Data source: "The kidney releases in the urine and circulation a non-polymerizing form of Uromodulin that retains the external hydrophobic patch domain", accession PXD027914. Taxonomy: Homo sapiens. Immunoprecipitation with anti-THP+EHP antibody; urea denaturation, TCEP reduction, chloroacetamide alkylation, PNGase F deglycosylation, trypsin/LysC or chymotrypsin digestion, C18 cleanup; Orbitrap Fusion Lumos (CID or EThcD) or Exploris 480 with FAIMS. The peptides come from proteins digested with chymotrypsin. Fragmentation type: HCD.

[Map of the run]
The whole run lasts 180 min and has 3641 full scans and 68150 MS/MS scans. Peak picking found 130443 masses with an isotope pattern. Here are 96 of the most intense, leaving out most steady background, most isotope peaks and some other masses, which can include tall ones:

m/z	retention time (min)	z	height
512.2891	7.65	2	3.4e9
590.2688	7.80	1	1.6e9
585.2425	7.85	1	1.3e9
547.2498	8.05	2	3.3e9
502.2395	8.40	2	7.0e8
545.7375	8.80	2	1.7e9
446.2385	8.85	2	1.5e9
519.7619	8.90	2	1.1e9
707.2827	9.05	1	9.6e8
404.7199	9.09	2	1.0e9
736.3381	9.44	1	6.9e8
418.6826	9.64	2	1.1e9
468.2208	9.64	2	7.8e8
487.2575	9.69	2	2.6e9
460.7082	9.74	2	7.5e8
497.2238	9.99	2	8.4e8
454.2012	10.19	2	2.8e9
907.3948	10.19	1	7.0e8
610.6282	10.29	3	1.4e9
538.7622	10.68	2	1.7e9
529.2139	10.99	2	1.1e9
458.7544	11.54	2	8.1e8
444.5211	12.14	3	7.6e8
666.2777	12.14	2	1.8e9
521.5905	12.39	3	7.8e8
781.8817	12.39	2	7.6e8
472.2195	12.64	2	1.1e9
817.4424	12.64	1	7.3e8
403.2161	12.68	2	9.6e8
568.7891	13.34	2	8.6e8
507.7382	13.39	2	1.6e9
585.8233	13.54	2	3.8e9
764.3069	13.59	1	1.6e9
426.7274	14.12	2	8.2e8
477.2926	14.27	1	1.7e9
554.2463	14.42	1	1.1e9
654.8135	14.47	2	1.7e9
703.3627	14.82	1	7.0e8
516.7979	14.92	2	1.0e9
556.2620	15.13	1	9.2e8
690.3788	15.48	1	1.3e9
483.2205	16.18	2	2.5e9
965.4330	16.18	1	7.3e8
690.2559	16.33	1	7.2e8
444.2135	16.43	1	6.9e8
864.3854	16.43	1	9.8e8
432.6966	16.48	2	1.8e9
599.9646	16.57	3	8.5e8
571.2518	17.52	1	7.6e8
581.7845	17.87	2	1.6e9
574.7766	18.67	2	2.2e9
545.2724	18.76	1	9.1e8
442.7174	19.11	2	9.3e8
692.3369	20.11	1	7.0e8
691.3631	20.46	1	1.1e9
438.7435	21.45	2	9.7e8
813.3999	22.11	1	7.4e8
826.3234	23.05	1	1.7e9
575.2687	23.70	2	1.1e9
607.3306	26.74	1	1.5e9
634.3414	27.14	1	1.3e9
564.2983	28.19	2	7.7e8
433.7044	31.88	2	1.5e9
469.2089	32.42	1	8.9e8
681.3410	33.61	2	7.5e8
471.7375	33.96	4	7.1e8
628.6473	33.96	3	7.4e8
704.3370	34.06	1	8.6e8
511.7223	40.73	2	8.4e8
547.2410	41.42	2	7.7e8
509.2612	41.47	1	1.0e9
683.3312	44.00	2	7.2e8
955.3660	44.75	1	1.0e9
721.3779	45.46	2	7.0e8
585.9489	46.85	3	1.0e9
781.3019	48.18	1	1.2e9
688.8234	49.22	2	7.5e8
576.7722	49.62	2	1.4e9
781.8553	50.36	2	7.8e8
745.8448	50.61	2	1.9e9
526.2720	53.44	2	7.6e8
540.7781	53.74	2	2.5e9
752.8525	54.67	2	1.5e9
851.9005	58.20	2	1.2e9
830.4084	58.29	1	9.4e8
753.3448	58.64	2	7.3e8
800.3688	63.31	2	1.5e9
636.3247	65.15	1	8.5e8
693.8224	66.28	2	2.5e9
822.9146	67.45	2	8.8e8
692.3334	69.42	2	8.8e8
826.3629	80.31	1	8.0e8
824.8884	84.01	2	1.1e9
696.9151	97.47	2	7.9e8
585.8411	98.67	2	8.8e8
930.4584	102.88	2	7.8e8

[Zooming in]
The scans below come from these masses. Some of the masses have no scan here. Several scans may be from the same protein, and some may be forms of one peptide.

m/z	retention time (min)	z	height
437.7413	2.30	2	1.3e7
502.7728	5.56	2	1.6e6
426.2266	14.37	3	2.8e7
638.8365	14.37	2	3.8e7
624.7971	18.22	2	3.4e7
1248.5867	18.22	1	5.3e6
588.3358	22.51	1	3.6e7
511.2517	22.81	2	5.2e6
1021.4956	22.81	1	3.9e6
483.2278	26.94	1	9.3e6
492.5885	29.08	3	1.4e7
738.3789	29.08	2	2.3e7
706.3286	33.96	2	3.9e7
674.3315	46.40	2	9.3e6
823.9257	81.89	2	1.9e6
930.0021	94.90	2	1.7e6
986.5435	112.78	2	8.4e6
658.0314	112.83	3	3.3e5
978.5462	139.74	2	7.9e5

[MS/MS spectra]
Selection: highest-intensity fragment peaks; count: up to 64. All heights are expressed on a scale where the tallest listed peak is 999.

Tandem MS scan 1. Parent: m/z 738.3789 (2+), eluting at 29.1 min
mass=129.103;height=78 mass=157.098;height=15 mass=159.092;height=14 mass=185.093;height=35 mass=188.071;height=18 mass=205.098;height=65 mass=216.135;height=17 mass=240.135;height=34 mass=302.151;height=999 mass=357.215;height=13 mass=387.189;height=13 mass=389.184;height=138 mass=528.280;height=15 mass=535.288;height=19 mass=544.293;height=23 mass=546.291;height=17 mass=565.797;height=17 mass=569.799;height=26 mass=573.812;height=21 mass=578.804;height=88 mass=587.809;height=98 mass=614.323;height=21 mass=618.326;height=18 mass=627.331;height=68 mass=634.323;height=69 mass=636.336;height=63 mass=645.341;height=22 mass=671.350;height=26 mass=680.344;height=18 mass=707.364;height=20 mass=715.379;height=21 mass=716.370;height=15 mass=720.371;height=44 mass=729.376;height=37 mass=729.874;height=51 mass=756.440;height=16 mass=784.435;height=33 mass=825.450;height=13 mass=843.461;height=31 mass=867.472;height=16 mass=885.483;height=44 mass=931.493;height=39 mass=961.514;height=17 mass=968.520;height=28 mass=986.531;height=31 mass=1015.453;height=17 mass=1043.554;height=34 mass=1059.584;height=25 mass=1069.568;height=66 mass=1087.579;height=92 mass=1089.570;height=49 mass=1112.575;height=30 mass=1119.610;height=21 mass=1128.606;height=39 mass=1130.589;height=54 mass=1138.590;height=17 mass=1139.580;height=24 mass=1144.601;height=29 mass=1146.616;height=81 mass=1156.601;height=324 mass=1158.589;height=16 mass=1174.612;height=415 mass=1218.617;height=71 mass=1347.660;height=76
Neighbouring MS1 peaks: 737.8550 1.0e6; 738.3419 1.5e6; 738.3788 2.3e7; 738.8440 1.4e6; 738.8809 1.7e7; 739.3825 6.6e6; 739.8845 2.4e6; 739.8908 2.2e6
Peak annotations: 157.10 (int(SP-CO)), 159.09 (imm W), 185.09 (int(SP)), 205.10 (y1), 240.14 (b2-H2O), 302.15 (y2), 387.19 (b3), 389.18 (y3), 535.29 (b9-H2O^2), 544.29 (b9^2), 578.80 (b10-H2O^2), 587.81 (b10^2), 627.33 (b11-H2O^2), 636.34 (b11^2), 671.35 (b5), 729.38 (precursor-H2O^2), 729.87 (precursor-NH3^2), 756.44 (a6), 784.44 (b6), 867.47 (b7-H2O), 885.48 (b7), 961.51 (y8), 968.52 (b8-H2O), 986.53 (b8), 1059.58 (a9), 1069.57 (b9-H2O), 1087.58 (b9), 1089.57 (y9), 1146.62 (a10), 1156.60 (b10-H2O), 1174.61 (b10), 1218.62 (y10), 1347.66 (y11)
Call: KEEQRITTTSPW - 0.99

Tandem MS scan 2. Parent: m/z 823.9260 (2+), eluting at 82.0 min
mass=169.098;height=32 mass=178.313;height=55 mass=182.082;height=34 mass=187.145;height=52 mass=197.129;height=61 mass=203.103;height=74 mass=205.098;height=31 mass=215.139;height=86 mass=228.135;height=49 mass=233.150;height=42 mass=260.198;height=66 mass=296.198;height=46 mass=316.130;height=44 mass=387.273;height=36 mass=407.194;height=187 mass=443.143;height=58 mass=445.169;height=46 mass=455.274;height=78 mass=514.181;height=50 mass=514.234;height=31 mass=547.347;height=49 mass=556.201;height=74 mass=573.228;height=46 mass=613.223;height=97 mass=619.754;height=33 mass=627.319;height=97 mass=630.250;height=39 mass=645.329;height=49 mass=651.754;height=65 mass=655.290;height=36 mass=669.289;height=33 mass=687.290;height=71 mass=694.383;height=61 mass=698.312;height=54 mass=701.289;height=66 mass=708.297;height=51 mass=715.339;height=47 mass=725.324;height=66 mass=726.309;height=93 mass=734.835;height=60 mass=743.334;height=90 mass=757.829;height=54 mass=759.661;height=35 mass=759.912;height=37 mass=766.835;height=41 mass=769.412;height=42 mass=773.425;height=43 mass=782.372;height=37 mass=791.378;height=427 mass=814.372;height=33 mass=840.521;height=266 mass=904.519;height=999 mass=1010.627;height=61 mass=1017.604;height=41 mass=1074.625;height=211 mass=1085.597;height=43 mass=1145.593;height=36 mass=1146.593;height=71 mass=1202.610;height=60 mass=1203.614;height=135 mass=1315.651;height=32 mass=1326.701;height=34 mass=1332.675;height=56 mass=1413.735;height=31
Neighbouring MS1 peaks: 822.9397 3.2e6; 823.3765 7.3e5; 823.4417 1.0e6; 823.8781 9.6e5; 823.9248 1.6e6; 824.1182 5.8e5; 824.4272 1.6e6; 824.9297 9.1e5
Peak annotations: 260.20 (y2), 445.17 (b5), 547.35 (y5), 556.20 (b6-NH3), 573.23 (b6), 613.22 (b7-NH3), 630.25 (b7), 645.33 (int(PIM(+15.99)SSI)), 694.38 (y6), 715.34 (a8), 725.32 (b8-H2O), 726.31 (b8-NH3), 743.33 (b8), 840.52 (y8-CH4SO), 904.52 (y8), 1010.63 (y10-CH4SO), 1017.60 (y9), 1074.63 (y10), 1413.74 (y13-H2O)
Call: ASGDNQGIPIM(+15.99)SSIKL - 0.90

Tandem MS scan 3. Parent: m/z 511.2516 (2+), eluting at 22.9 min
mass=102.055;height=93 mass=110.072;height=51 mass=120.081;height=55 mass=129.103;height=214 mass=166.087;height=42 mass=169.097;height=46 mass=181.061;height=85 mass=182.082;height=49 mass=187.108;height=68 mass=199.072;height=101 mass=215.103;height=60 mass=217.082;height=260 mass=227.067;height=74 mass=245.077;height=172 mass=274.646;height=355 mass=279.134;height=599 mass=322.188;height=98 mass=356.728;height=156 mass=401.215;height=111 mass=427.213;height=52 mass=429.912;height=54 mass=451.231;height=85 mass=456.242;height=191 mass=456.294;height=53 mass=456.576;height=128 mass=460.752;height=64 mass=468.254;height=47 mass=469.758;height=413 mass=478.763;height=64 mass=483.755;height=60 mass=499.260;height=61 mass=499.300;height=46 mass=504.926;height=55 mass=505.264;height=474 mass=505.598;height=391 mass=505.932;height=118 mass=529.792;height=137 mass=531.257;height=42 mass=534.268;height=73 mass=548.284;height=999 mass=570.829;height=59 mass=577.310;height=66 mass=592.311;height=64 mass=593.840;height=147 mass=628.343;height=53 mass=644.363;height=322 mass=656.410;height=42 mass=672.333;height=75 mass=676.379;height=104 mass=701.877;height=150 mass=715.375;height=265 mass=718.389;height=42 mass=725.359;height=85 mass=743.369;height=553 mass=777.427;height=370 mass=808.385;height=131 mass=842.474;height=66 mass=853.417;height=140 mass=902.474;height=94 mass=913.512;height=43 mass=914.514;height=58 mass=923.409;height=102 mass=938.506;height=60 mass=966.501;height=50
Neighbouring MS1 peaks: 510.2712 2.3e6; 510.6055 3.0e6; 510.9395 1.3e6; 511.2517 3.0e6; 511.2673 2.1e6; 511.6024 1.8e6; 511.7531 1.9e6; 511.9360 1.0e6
Peak annotations: 102.06 (imm E), 182.08 (y1), 217.08 (a2), 227.07 (b2-H2O), 245.08 (b2), 279.13 (y2), 577.31 (y5), 672.33 (b6), 676.38 (y6), 715.38 (a7), 725.36 (b7-H2O), 743.37 (b7), 777.43 (y7)
Call: DETVRAAPY - 0.99

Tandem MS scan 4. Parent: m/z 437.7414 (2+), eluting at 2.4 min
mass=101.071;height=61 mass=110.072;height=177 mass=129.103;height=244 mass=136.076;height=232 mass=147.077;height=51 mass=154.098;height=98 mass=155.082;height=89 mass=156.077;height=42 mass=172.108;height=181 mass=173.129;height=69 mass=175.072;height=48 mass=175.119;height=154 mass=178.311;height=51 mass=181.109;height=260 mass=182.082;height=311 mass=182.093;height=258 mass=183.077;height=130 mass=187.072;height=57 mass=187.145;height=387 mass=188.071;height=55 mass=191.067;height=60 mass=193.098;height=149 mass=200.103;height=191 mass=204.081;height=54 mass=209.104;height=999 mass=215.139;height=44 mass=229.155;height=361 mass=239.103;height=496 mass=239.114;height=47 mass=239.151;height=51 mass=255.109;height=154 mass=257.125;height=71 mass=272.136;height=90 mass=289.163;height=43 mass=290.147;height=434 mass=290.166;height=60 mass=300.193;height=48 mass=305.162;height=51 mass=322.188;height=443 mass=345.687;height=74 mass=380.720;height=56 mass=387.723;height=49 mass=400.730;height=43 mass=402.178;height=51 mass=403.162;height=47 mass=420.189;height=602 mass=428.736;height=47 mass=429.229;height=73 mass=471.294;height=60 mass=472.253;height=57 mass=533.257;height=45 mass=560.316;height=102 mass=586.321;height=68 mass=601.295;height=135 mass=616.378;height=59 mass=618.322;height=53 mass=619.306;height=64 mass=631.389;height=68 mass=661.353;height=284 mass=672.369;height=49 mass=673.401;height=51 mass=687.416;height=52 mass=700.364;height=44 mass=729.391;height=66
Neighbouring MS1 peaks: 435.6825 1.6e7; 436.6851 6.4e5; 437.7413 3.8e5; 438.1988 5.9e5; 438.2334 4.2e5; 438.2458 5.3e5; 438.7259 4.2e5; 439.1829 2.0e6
Peak annotations: none made
Call: unassigned

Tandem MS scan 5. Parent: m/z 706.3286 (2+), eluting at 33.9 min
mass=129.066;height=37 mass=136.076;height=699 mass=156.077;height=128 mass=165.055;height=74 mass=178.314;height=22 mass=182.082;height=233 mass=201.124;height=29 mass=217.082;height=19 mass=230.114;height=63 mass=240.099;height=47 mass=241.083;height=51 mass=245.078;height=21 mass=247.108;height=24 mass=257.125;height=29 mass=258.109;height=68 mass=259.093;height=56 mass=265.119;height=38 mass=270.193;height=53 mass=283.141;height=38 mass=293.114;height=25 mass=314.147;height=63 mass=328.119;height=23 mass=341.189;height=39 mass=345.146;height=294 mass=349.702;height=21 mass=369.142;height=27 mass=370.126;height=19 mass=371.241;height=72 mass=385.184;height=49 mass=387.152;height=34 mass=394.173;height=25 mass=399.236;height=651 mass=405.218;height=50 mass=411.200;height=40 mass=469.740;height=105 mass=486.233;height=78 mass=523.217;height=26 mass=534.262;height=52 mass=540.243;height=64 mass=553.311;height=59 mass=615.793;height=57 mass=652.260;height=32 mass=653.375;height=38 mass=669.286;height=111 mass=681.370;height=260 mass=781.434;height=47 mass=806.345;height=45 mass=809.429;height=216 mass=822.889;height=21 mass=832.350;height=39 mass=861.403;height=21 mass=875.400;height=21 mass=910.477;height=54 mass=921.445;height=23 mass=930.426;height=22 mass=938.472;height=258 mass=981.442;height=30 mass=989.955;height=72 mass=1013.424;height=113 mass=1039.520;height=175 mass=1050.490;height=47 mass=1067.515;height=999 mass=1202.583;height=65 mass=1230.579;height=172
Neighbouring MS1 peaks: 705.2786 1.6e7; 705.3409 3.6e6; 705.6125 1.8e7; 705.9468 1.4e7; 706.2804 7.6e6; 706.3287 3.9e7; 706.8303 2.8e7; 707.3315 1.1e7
Peak annotations: 136.08 (imm Y), 182.08 (y1), 230.11 (int(QE-CO)), 240.10 (int(QE-H2O)), 241.08 (int(EE-H2O)), 257.13 (int(QQ)), 258.11 (int(QE)), 259.09 (int(EE)), 265.12 (int(EY-CO)), 270.19 (b2), 283.14 (int(PGQ)), 293.11 (int(EY)), 314.15 (int(GQQ)), 341.19 (b6^2), 345.15 (y2), 369.14 (int(QEE-H2O)), 371.24 (a3), 387.15 (int(QEE)), 399.24 (b3), 405.22 (b7^2), 411.20 (int(PGQQ)), 469.74 (b8^2), 534.26 (b9^2), 540.24 (int(PGQQE)), 553.31 (b5), 615.79 (b10^2), 653.38 (a6), 669.29 (int(PGQQEE)), 681.37 (b6), 781.43 (a7), 809.43 (b7), 910.48 (a8), 921.45 (b8-NH3), 938.47 (b8), 1013.42 (y8), 1039.52 (a9), 1050.49 (b9-NH3), 1067.52 (b9), 1202.58 (a10), 1230.58 (b10)
Call: RLEPGQQEEYY - 0.99

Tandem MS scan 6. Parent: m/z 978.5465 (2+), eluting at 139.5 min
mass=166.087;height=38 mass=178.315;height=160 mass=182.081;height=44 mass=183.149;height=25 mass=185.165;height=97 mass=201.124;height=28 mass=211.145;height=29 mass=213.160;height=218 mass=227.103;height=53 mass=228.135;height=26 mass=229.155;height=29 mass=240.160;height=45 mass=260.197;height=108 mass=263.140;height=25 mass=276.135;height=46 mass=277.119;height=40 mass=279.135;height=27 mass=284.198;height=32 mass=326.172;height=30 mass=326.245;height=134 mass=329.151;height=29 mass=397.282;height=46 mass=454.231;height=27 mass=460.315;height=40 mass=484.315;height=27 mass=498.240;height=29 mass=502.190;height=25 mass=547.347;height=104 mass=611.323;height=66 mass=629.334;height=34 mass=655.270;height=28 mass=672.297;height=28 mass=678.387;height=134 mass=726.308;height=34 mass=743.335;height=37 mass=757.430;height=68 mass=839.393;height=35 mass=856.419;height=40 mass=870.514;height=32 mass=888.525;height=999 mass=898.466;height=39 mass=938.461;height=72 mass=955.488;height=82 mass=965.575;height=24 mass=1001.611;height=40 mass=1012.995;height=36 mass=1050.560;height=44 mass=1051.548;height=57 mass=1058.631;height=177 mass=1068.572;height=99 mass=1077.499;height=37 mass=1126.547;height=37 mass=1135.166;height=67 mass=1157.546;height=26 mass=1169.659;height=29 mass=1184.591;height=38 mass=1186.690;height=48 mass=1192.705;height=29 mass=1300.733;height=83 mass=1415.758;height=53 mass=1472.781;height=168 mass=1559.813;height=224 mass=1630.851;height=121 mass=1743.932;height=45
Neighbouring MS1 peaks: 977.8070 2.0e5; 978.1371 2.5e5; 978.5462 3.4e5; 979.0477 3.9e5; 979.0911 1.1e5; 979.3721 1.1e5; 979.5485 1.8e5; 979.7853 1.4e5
Peak annotations: 183.15 (int(IP-CO)), 185.17 (a2), 201.12 (int(SI)), 211.15 (int(IP)), 213.16 (b2), 260.20 (y2), 284.20 (int(VLA)), 326.25 (b3), 397.28 (b4), 460.32 (y4), 484.32 (b5), 547.35 (y5), 629.33 (int(PIMSSI)), 678.39 (y6), 870.51 (y8-H2O), 888.53 (y8), 898.47 (b9), 938.46 (b10-NH3), 955.49 (b10), 1001.61 (y9), 1050.56 (b11-H2O), 1051.55 (b11-NH3), 1058.63 (y10), 1068.57 (b11), 1169.66 (y11-NH3), 1186.69 (y11), 1300.73 (y12), 1415.76 (y13), 1472.78 (y14), 1559.81 (y15), 1630.85 (y16), 1743.93 (y17)
Call: LVLASGDNQGIPIMSSIKL - 0.99

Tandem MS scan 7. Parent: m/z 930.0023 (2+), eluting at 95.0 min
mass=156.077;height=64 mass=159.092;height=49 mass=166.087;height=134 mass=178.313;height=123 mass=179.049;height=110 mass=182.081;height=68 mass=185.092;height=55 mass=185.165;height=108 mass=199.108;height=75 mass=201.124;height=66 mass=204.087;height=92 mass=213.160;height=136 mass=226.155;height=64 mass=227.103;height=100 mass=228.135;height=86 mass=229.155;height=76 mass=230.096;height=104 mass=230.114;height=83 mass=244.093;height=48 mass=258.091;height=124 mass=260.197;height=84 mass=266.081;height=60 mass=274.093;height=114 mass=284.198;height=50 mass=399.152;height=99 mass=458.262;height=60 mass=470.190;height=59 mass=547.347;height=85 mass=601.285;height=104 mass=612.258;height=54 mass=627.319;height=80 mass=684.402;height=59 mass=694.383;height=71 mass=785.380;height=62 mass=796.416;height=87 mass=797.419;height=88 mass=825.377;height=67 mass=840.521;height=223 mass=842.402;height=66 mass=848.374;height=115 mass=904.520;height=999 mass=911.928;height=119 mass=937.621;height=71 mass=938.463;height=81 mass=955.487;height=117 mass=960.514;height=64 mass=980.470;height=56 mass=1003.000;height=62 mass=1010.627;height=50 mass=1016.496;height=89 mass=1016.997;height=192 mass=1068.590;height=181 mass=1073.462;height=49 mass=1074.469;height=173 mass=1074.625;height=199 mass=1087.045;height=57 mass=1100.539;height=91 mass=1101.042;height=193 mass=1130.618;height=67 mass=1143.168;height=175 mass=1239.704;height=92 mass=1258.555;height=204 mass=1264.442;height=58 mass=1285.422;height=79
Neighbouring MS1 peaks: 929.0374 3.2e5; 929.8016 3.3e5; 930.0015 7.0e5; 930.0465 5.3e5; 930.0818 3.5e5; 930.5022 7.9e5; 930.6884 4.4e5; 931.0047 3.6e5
Compared with scan 2, the neutral mass is about 212.15 Da heavier. The peaks in common include scan 2's y2, y5, y6, y8 and y10. Moved by the same mass: that scan's b6 to 785.38 (b8 here), b7 to 842.40 (b9 here), b8 to 955.49 (b10 here).
Peak annotations: 185.17 (a2), 213.16 (b2), 260.20 (y2), 284.20 (b3), 547.35 (y5), 694.38 (y6), 785.38 (b8), 825.38 (b9-NH3), 840.52 (y8-CH4SO), 842.40 (b9), 904.52 (y8), 938.46 (b10-NH3), 955.49 (b10), 1010.63 (y10-CH4SO), 1074.63 (y10)
Call: VLASGDNQGIPIM(+15.99)SSIKL - 0.90

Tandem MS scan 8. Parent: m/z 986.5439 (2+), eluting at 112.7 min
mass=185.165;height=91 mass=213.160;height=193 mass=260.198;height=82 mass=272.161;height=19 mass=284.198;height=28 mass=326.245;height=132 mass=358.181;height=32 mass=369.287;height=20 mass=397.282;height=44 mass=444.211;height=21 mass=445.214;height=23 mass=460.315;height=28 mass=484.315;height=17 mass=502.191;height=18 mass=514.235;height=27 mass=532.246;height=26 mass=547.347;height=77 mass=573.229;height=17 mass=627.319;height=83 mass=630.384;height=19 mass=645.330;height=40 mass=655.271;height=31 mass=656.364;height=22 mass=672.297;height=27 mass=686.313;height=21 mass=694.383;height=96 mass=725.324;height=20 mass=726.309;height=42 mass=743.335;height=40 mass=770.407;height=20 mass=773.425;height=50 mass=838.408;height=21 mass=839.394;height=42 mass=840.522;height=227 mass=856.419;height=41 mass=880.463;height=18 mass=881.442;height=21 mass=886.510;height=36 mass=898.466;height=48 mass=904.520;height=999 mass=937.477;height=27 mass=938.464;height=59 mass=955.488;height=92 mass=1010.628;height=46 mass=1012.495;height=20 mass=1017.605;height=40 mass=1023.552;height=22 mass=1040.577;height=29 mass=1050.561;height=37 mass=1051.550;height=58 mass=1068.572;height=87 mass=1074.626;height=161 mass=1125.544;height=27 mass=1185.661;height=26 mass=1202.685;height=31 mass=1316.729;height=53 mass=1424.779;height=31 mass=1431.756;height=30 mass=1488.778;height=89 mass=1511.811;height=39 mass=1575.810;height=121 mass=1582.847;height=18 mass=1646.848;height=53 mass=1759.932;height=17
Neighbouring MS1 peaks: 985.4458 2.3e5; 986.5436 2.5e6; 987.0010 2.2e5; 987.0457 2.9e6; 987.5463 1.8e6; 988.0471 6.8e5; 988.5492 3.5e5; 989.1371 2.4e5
Against scan 6, this peptide measures about 15.99 Da heavier. Recurring here: scan 6's b4, b5, b9, b10, b11, y2, y4 and y5. Shifted by that mass: scan 6's y6 to 694.38, y8 to 904.52, y9 to 1017.61, y10 to 1074.63, y11 to 1202.69.
Peak annotations: 185.17 (a2), 213.16 (b2), 260.20 (y2), 272.16 (int(LAS)), 284.20 (int(VLA)), 326.25 (b3), 358.18 (int(PIM(+15.99))), 369.29 (a4), 397.28 (b4), 445.21 (int(PIM(+15.99)S)), 460.32 (y4), 484.32 (b5), 532.25 (int(PIM(+15.99)SS)), 547.35 (y5), 630.38 (y6-CH4SO), 645.33 (int(PIM(+15.99)SSI)), 656.36 (b7), 694.38 (y6), 770.41 (b8), 840.52 (y8-CH4SO), 880.46 (y17^2), 881.44 (b9-NH3), 886.51 (y8-H2O), 898.47 (b9), 904.52 (y8), 937.48 (b10-H2O), 938.46 (b10-NH3), 955.49 (b10), 1010.63 (y10-CH4SO), 1017.61 (y9), 1040.58 (a11), 1050.56 (b11-H2O), 1051.55 (b11-NH3), 1068.57 (b11), 1074.63 (y10), 1185.66 (y11-NH3), 1202.69 (y11), 1316.73 (y12), 1424.78 (y14-CH4SO), 1431.76 (y13), 1488.78 (y14), 1511.81 (y15-CH4SO), 1575.81 (y15), 1582.85 (y16-CH4SO), 1646.85 (y16), 1759.93 (y17)
Call: LVLASGDNQGIPIM(+15.99)SSIKL - 0.99

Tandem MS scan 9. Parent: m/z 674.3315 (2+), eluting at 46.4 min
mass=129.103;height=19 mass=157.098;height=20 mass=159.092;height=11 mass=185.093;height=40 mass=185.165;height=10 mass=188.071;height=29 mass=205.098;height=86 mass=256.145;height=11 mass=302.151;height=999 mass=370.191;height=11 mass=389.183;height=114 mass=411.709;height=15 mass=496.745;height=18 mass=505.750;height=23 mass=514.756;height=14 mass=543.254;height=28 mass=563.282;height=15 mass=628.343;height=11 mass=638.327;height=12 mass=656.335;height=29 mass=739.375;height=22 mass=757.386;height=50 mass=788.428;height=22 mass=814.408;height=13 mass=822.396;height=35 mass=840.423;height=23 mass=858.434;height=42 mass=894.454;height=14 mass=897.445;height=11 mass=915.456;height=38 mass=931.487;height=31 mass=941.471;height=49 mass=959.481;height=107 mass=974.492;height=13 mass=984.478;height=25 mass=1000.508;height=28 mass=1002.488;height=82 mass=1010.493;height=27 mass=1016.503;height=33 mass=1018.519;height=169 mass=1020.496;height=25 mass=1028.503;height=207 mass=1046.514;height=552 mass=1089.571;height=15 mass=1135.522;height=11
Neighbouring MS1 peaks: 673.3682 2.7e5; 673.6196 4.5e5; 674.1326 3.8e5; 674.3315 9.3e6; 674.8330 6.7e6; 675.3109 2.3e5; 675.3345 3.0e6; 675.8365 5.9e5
Compared with scan 1, the neutral mass is about 128.09 Da lighter. Shared peaks include scan 1's y1, y2, y3 and y9. Moved by the same mass: scan 1's b5 to 543.25 (b4 here), b6 to 656.34 (b5 here), b7 to 757.39 (b6 here), b8 to 858.43 (b7 here), b9 to 959.48 (b8 here).
Peak annotations: 157.10 (int(SP-CO)), 159.09 (imm W), 185.09 (int(SP)), 205.10 (y1), 302.15 (y2), 370.19 (b6-H2O^2), 389.18 (y3), 514.76 (b9-H2O^2), 543.25 (b4), 563.28 (b10-H2O^2), 628.34 (a5), 638.33 (b5-H2O), 656.34 (b5), 739.38 (b6-H2O), 757.39 (b6), 840.42 (b7-H2O), 858.43 (b7), 931.49 (a8), 941.47 (b8-H2O), 959.48 (b8), 1018.52 (a9), 1028.50 (b9-H2O), 1046.51 (b9), 1089.57 (y9)
Call: EEQRITTTSPW - 0.99

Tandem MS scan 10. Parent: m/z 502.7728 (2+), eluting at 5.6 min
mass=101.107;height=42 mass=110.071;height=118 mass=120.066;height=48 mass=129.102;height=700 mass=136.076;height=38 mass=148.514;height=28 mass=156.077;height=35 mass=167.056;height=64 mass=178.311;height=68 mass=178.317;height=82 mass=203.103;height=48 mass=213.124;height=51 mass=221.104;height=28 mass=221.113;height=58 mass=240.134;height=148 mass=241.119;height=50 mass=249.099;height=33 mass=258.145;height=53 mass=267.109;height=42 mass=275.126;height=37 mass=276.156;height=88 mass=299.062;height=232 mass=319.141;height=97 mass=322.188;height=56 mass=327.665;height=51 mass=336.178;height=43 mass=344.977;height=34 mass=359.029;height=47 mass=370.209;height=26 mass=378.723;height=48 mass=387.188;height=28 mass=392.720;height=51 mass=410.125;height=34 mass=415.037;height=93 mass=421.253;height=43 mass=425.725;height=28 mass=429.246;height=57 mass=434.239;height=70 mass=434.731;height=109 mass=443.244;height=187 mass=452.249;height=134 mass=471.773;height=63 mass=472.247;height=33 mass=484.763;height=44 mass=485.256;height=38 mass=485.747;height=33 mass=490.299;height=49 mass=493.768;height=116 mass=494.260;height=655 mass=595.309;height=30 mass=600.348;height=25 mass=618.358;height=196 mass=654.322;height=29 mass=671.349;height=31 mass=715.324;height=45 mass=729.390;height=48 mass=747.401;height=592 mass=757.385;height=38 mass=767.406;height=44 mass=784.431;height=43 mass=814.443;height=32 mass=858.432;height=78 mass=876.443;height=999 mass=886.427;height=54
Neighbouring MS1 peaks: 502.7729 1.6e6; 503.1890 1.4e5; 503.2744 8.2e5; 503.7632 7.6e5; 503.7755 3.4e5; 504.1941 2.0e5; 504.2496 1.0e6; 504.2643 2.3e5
Compared with scan 1, the neutral mass is about 471.21 Da lighter. The peaks in common include that scan's b3, b5 and b6. Shifted by that mass: that scan's y8 to 490.30 (y4 here), y9 to 618.36 (y5 here), y10 to 747.40 (y6 here), y11 to 876.44 (y7 here).
Peak annotations: 101.11 (a1), 120.07 (y1), 203.10 (y2-H2O), 221.11 (y2), 240.13 (b2-H2O), 241.12 (b2-NH3), 258.15 (b2), 327.67 (b5-NH3^2), 336.18 (b5^2), 387.19 (b3), 392.72 (b6^2), 434.24 (b7-H2O^2), 434.73 (b7-NH3^2), 443.24 (b7^2), 490.30 (y4), 493.77 (precursor-H2O^2), 494.26 (precursor-NH3^2), 600.35 (y5-H2O), 618.36 (y5), 654.32 (b5-NH3), 671.35 (b5), 729.39 (y6-H2O), 747.40 (y6), 767.41 (b6-NH3), 784.43 (b6), 858.43 (y7-H2O), 876.44 (y7)
Call: KEEQRITT - 0.99

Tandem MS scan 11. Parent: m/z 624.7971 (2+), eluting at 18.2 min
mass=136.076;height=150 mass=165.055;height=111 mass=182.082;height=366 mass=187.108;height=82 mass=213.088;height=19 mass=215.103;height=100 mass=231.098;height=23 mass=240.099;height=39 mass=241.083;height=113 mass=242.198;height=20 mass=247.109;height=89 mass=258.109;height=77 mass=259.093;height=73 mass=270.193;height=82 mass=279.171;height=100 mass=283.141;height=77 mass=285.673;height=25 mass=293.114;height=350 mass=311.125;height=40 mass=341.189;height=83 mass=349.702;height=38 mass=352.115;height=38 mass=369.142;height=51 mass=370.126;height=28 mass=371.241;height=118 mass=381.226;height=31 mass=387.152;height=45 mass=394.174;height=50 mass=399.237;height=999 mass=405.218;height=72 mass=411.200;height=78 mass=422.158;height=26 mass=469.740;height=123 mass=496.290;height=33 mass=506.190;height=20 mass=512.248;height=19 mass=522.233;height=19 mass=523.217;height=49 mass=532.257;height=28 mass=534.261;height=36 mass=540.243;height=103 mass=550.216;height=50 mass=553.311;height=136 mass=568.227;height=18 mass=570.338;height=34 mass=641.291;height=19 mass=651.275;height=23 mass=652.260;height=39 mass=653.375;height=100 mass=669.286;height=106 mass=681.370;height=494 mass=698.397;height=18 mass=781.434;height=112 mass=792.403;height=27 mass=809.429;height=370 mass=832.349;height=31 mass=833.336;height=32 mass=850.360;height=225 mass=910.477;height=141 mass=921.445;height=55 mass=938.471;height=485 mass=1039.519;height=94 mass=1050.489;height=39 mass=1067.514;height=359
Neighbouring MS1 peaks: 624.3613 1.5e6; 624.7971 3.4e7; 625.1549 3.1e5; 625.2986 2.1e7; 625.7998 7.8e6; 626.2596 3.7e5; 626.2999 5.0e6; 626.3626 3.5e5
Compared with scan 5, the neutral mass is about 163.06 Da lighter. The peaks in common include scan 5's b6^2, b7, b7^2, b8, b8^2, b9, b9^2 and y1. Moved by the same mass: that scan's y8 to 850.36 (y7 here).
Peak annotations: 136.08 (imm Y), 182.08 (y1), 231.10 (int(EE-CO)), 240.10 (int(QE-H2O)), 241.08 (int(EE-H2O)), 242.20 (a2), 258.11 (int(QE)), 259.09 (int(EE)), 270.19 (b2), 283.14 (int(PGQ)), 293.11 (y2-H2O), 311.13 (y2), 341.19 (b6^2), 369.14 (int(QEE-H2O)), 371.24 (a3), 381.23 (b3-H2O), 387.15 (int(QEE)), 399.24 (b3), 405.22 (b7^2), 411.20 (int(PGQQ)), 422.16 (y3-H2O), 469.74 (b8^2), 496.29 (b4), 534.26 (b9^2), 540.24 (int(PGQQE)), 550.22 (y4-H2O), 553.31 (b5), 568.23 (y4), 653.38 (a6), 669.29 (int(PGQQEE)), 681.37 (b6), 781.43 (a7), 792.40 (b7-NH3), 809.43 (b7), 832.35 (y7-H2O), 833.34 (y7-NH3), 850.36 (y7), 910.48 (a8), 921.45 (b8-NH3), 938.47 (b8), 1039.52 (a9), 1050.49 (b9-NH3), 1067.51 (b9)
Call: RLEPGQQEEY - 0.99

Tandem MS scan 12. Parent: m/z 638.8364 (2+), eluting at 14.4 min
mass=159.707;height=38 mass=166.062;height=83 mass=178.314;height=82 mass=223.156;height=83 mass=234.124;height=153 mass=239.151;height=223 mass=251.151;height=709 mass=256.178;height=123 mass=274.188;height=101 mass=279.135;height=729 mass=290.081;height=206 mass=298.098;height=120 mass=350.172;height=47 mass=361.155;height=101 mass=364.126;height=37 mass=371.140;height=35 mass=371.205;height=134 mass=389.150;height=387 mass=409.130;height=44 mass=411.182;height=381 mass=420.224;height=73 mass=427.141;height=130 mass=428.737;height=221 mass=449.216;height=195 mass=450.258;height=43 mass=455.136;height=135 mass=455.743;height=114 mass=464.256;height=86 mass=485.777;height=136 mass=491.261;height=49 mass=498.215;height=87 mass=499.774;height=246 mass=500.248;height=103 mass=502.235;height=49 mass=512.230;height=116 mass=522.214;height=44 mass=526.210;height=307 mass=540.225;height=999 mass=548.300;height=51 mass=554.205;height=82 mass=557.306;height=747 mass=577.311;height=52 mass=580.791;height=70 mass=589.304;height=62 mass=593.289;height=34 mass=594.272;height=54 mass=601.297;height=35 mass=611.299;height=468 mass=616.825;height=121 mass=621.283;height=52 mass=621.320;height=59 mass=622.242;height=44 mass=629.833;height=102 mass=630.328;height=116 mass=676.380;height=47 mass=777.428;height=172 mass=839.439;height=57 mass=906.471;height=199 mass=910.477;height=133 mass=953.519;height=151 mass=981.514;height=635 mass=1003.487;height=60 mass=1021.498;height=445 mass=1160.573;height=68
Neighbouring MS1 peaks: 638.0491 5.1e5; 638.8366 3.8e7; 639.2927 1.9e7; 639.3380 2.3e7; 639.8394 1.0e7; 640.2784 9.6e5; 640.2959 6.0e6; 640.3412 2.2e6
Relative to scan 3, this peptide measures about 255.17 Da heavier. Shared peaks include that scan's y2, y5, y6 and y7. Shifted by that mass: that scan's b2 to 500.25 (b4 here).
Peak annotations: 239.15 (b2-NH3), 256.18 (b2), 279.14 (y2), 350.17 (y3), 371.21 (b3), 420.22 (b7-NH3^2), 428.74 (b7^2), 455.74 (b8-NH3^2), 464.26 (b8^2), 491.26 (b9-NH3^2), 499.77 (b9^2), 500.25 (b4), 548.30 (b10^2), 577.31 (y5), 580.79 (y10-NH3^2), 589.30 (y10^2), 601.30 (b5), 629.83 (precursor-H2O^2), 630.33 (precursor-NH3^2), 676.38 (y6), 777.43 (y7), 839.44 (b7-NH3), 906.47 (y8), 910.48 (b8-NH3), 981.51 (b9-NH3), 1003.49 (y9-H2O), 1021.50 (y9), 1160.57 (y10-NH3)
Call: VRDETVRAAPY - 0.99

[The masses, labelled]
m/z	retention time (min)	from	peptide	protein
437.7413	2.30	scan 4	not assigned	-
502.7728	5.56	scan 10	KEEQRITT	LCAT
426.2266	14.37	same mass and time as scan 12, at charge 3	VRDETVRAAPY	LCAT
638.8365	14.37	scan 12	VRDETVRAAPY	LCAT
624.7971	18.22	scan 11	RLEPGQQEEY	LCAT
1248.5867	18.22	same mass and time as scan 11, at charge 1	RLEPGQQEEY	LCAT
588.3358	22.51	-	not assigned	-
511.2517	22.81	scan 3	DETVRAAPY	LCAT
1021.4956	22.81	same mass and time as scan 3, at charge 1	DETVRAAPY	LCAT
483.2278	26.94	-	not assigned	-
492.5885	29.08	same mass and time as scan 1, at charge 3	KEEQRITTTSPW	LCAT
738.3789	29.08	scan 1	KEEQRITTTSPW	LCAT
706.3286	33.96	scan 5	RLEPGQQEEYY	LCAT
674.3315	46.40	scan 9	EEQRITTTSPW	LCAT
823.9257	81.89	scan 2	ASGDNQGIPIM(+15.99)SSIKL	LCAT
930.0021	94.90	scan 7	VLASGDNQGIPIM(+15.99)SSIKL	LCAT
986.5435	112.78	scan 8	LVLASGDNQGIPIM(+15.99)SSIKL	LCAT
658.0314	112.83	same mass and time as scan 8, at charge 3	LVLASGDNQGIPIM(+15.99)SSIKL	LCAT
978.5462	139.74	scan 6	LVLASGDNQGIPIMSSIKL	LCAT

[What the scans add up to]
- Scans 1, 2, 3, 5, 6, 7, 8, 9, 10, 11 and 12: 10 peptides of Phosphatidylcholine-sterol acyltransferase (LCAT, P04180). These scans cover residues 158-168, 171-181 and 245-275 of its 440 residues.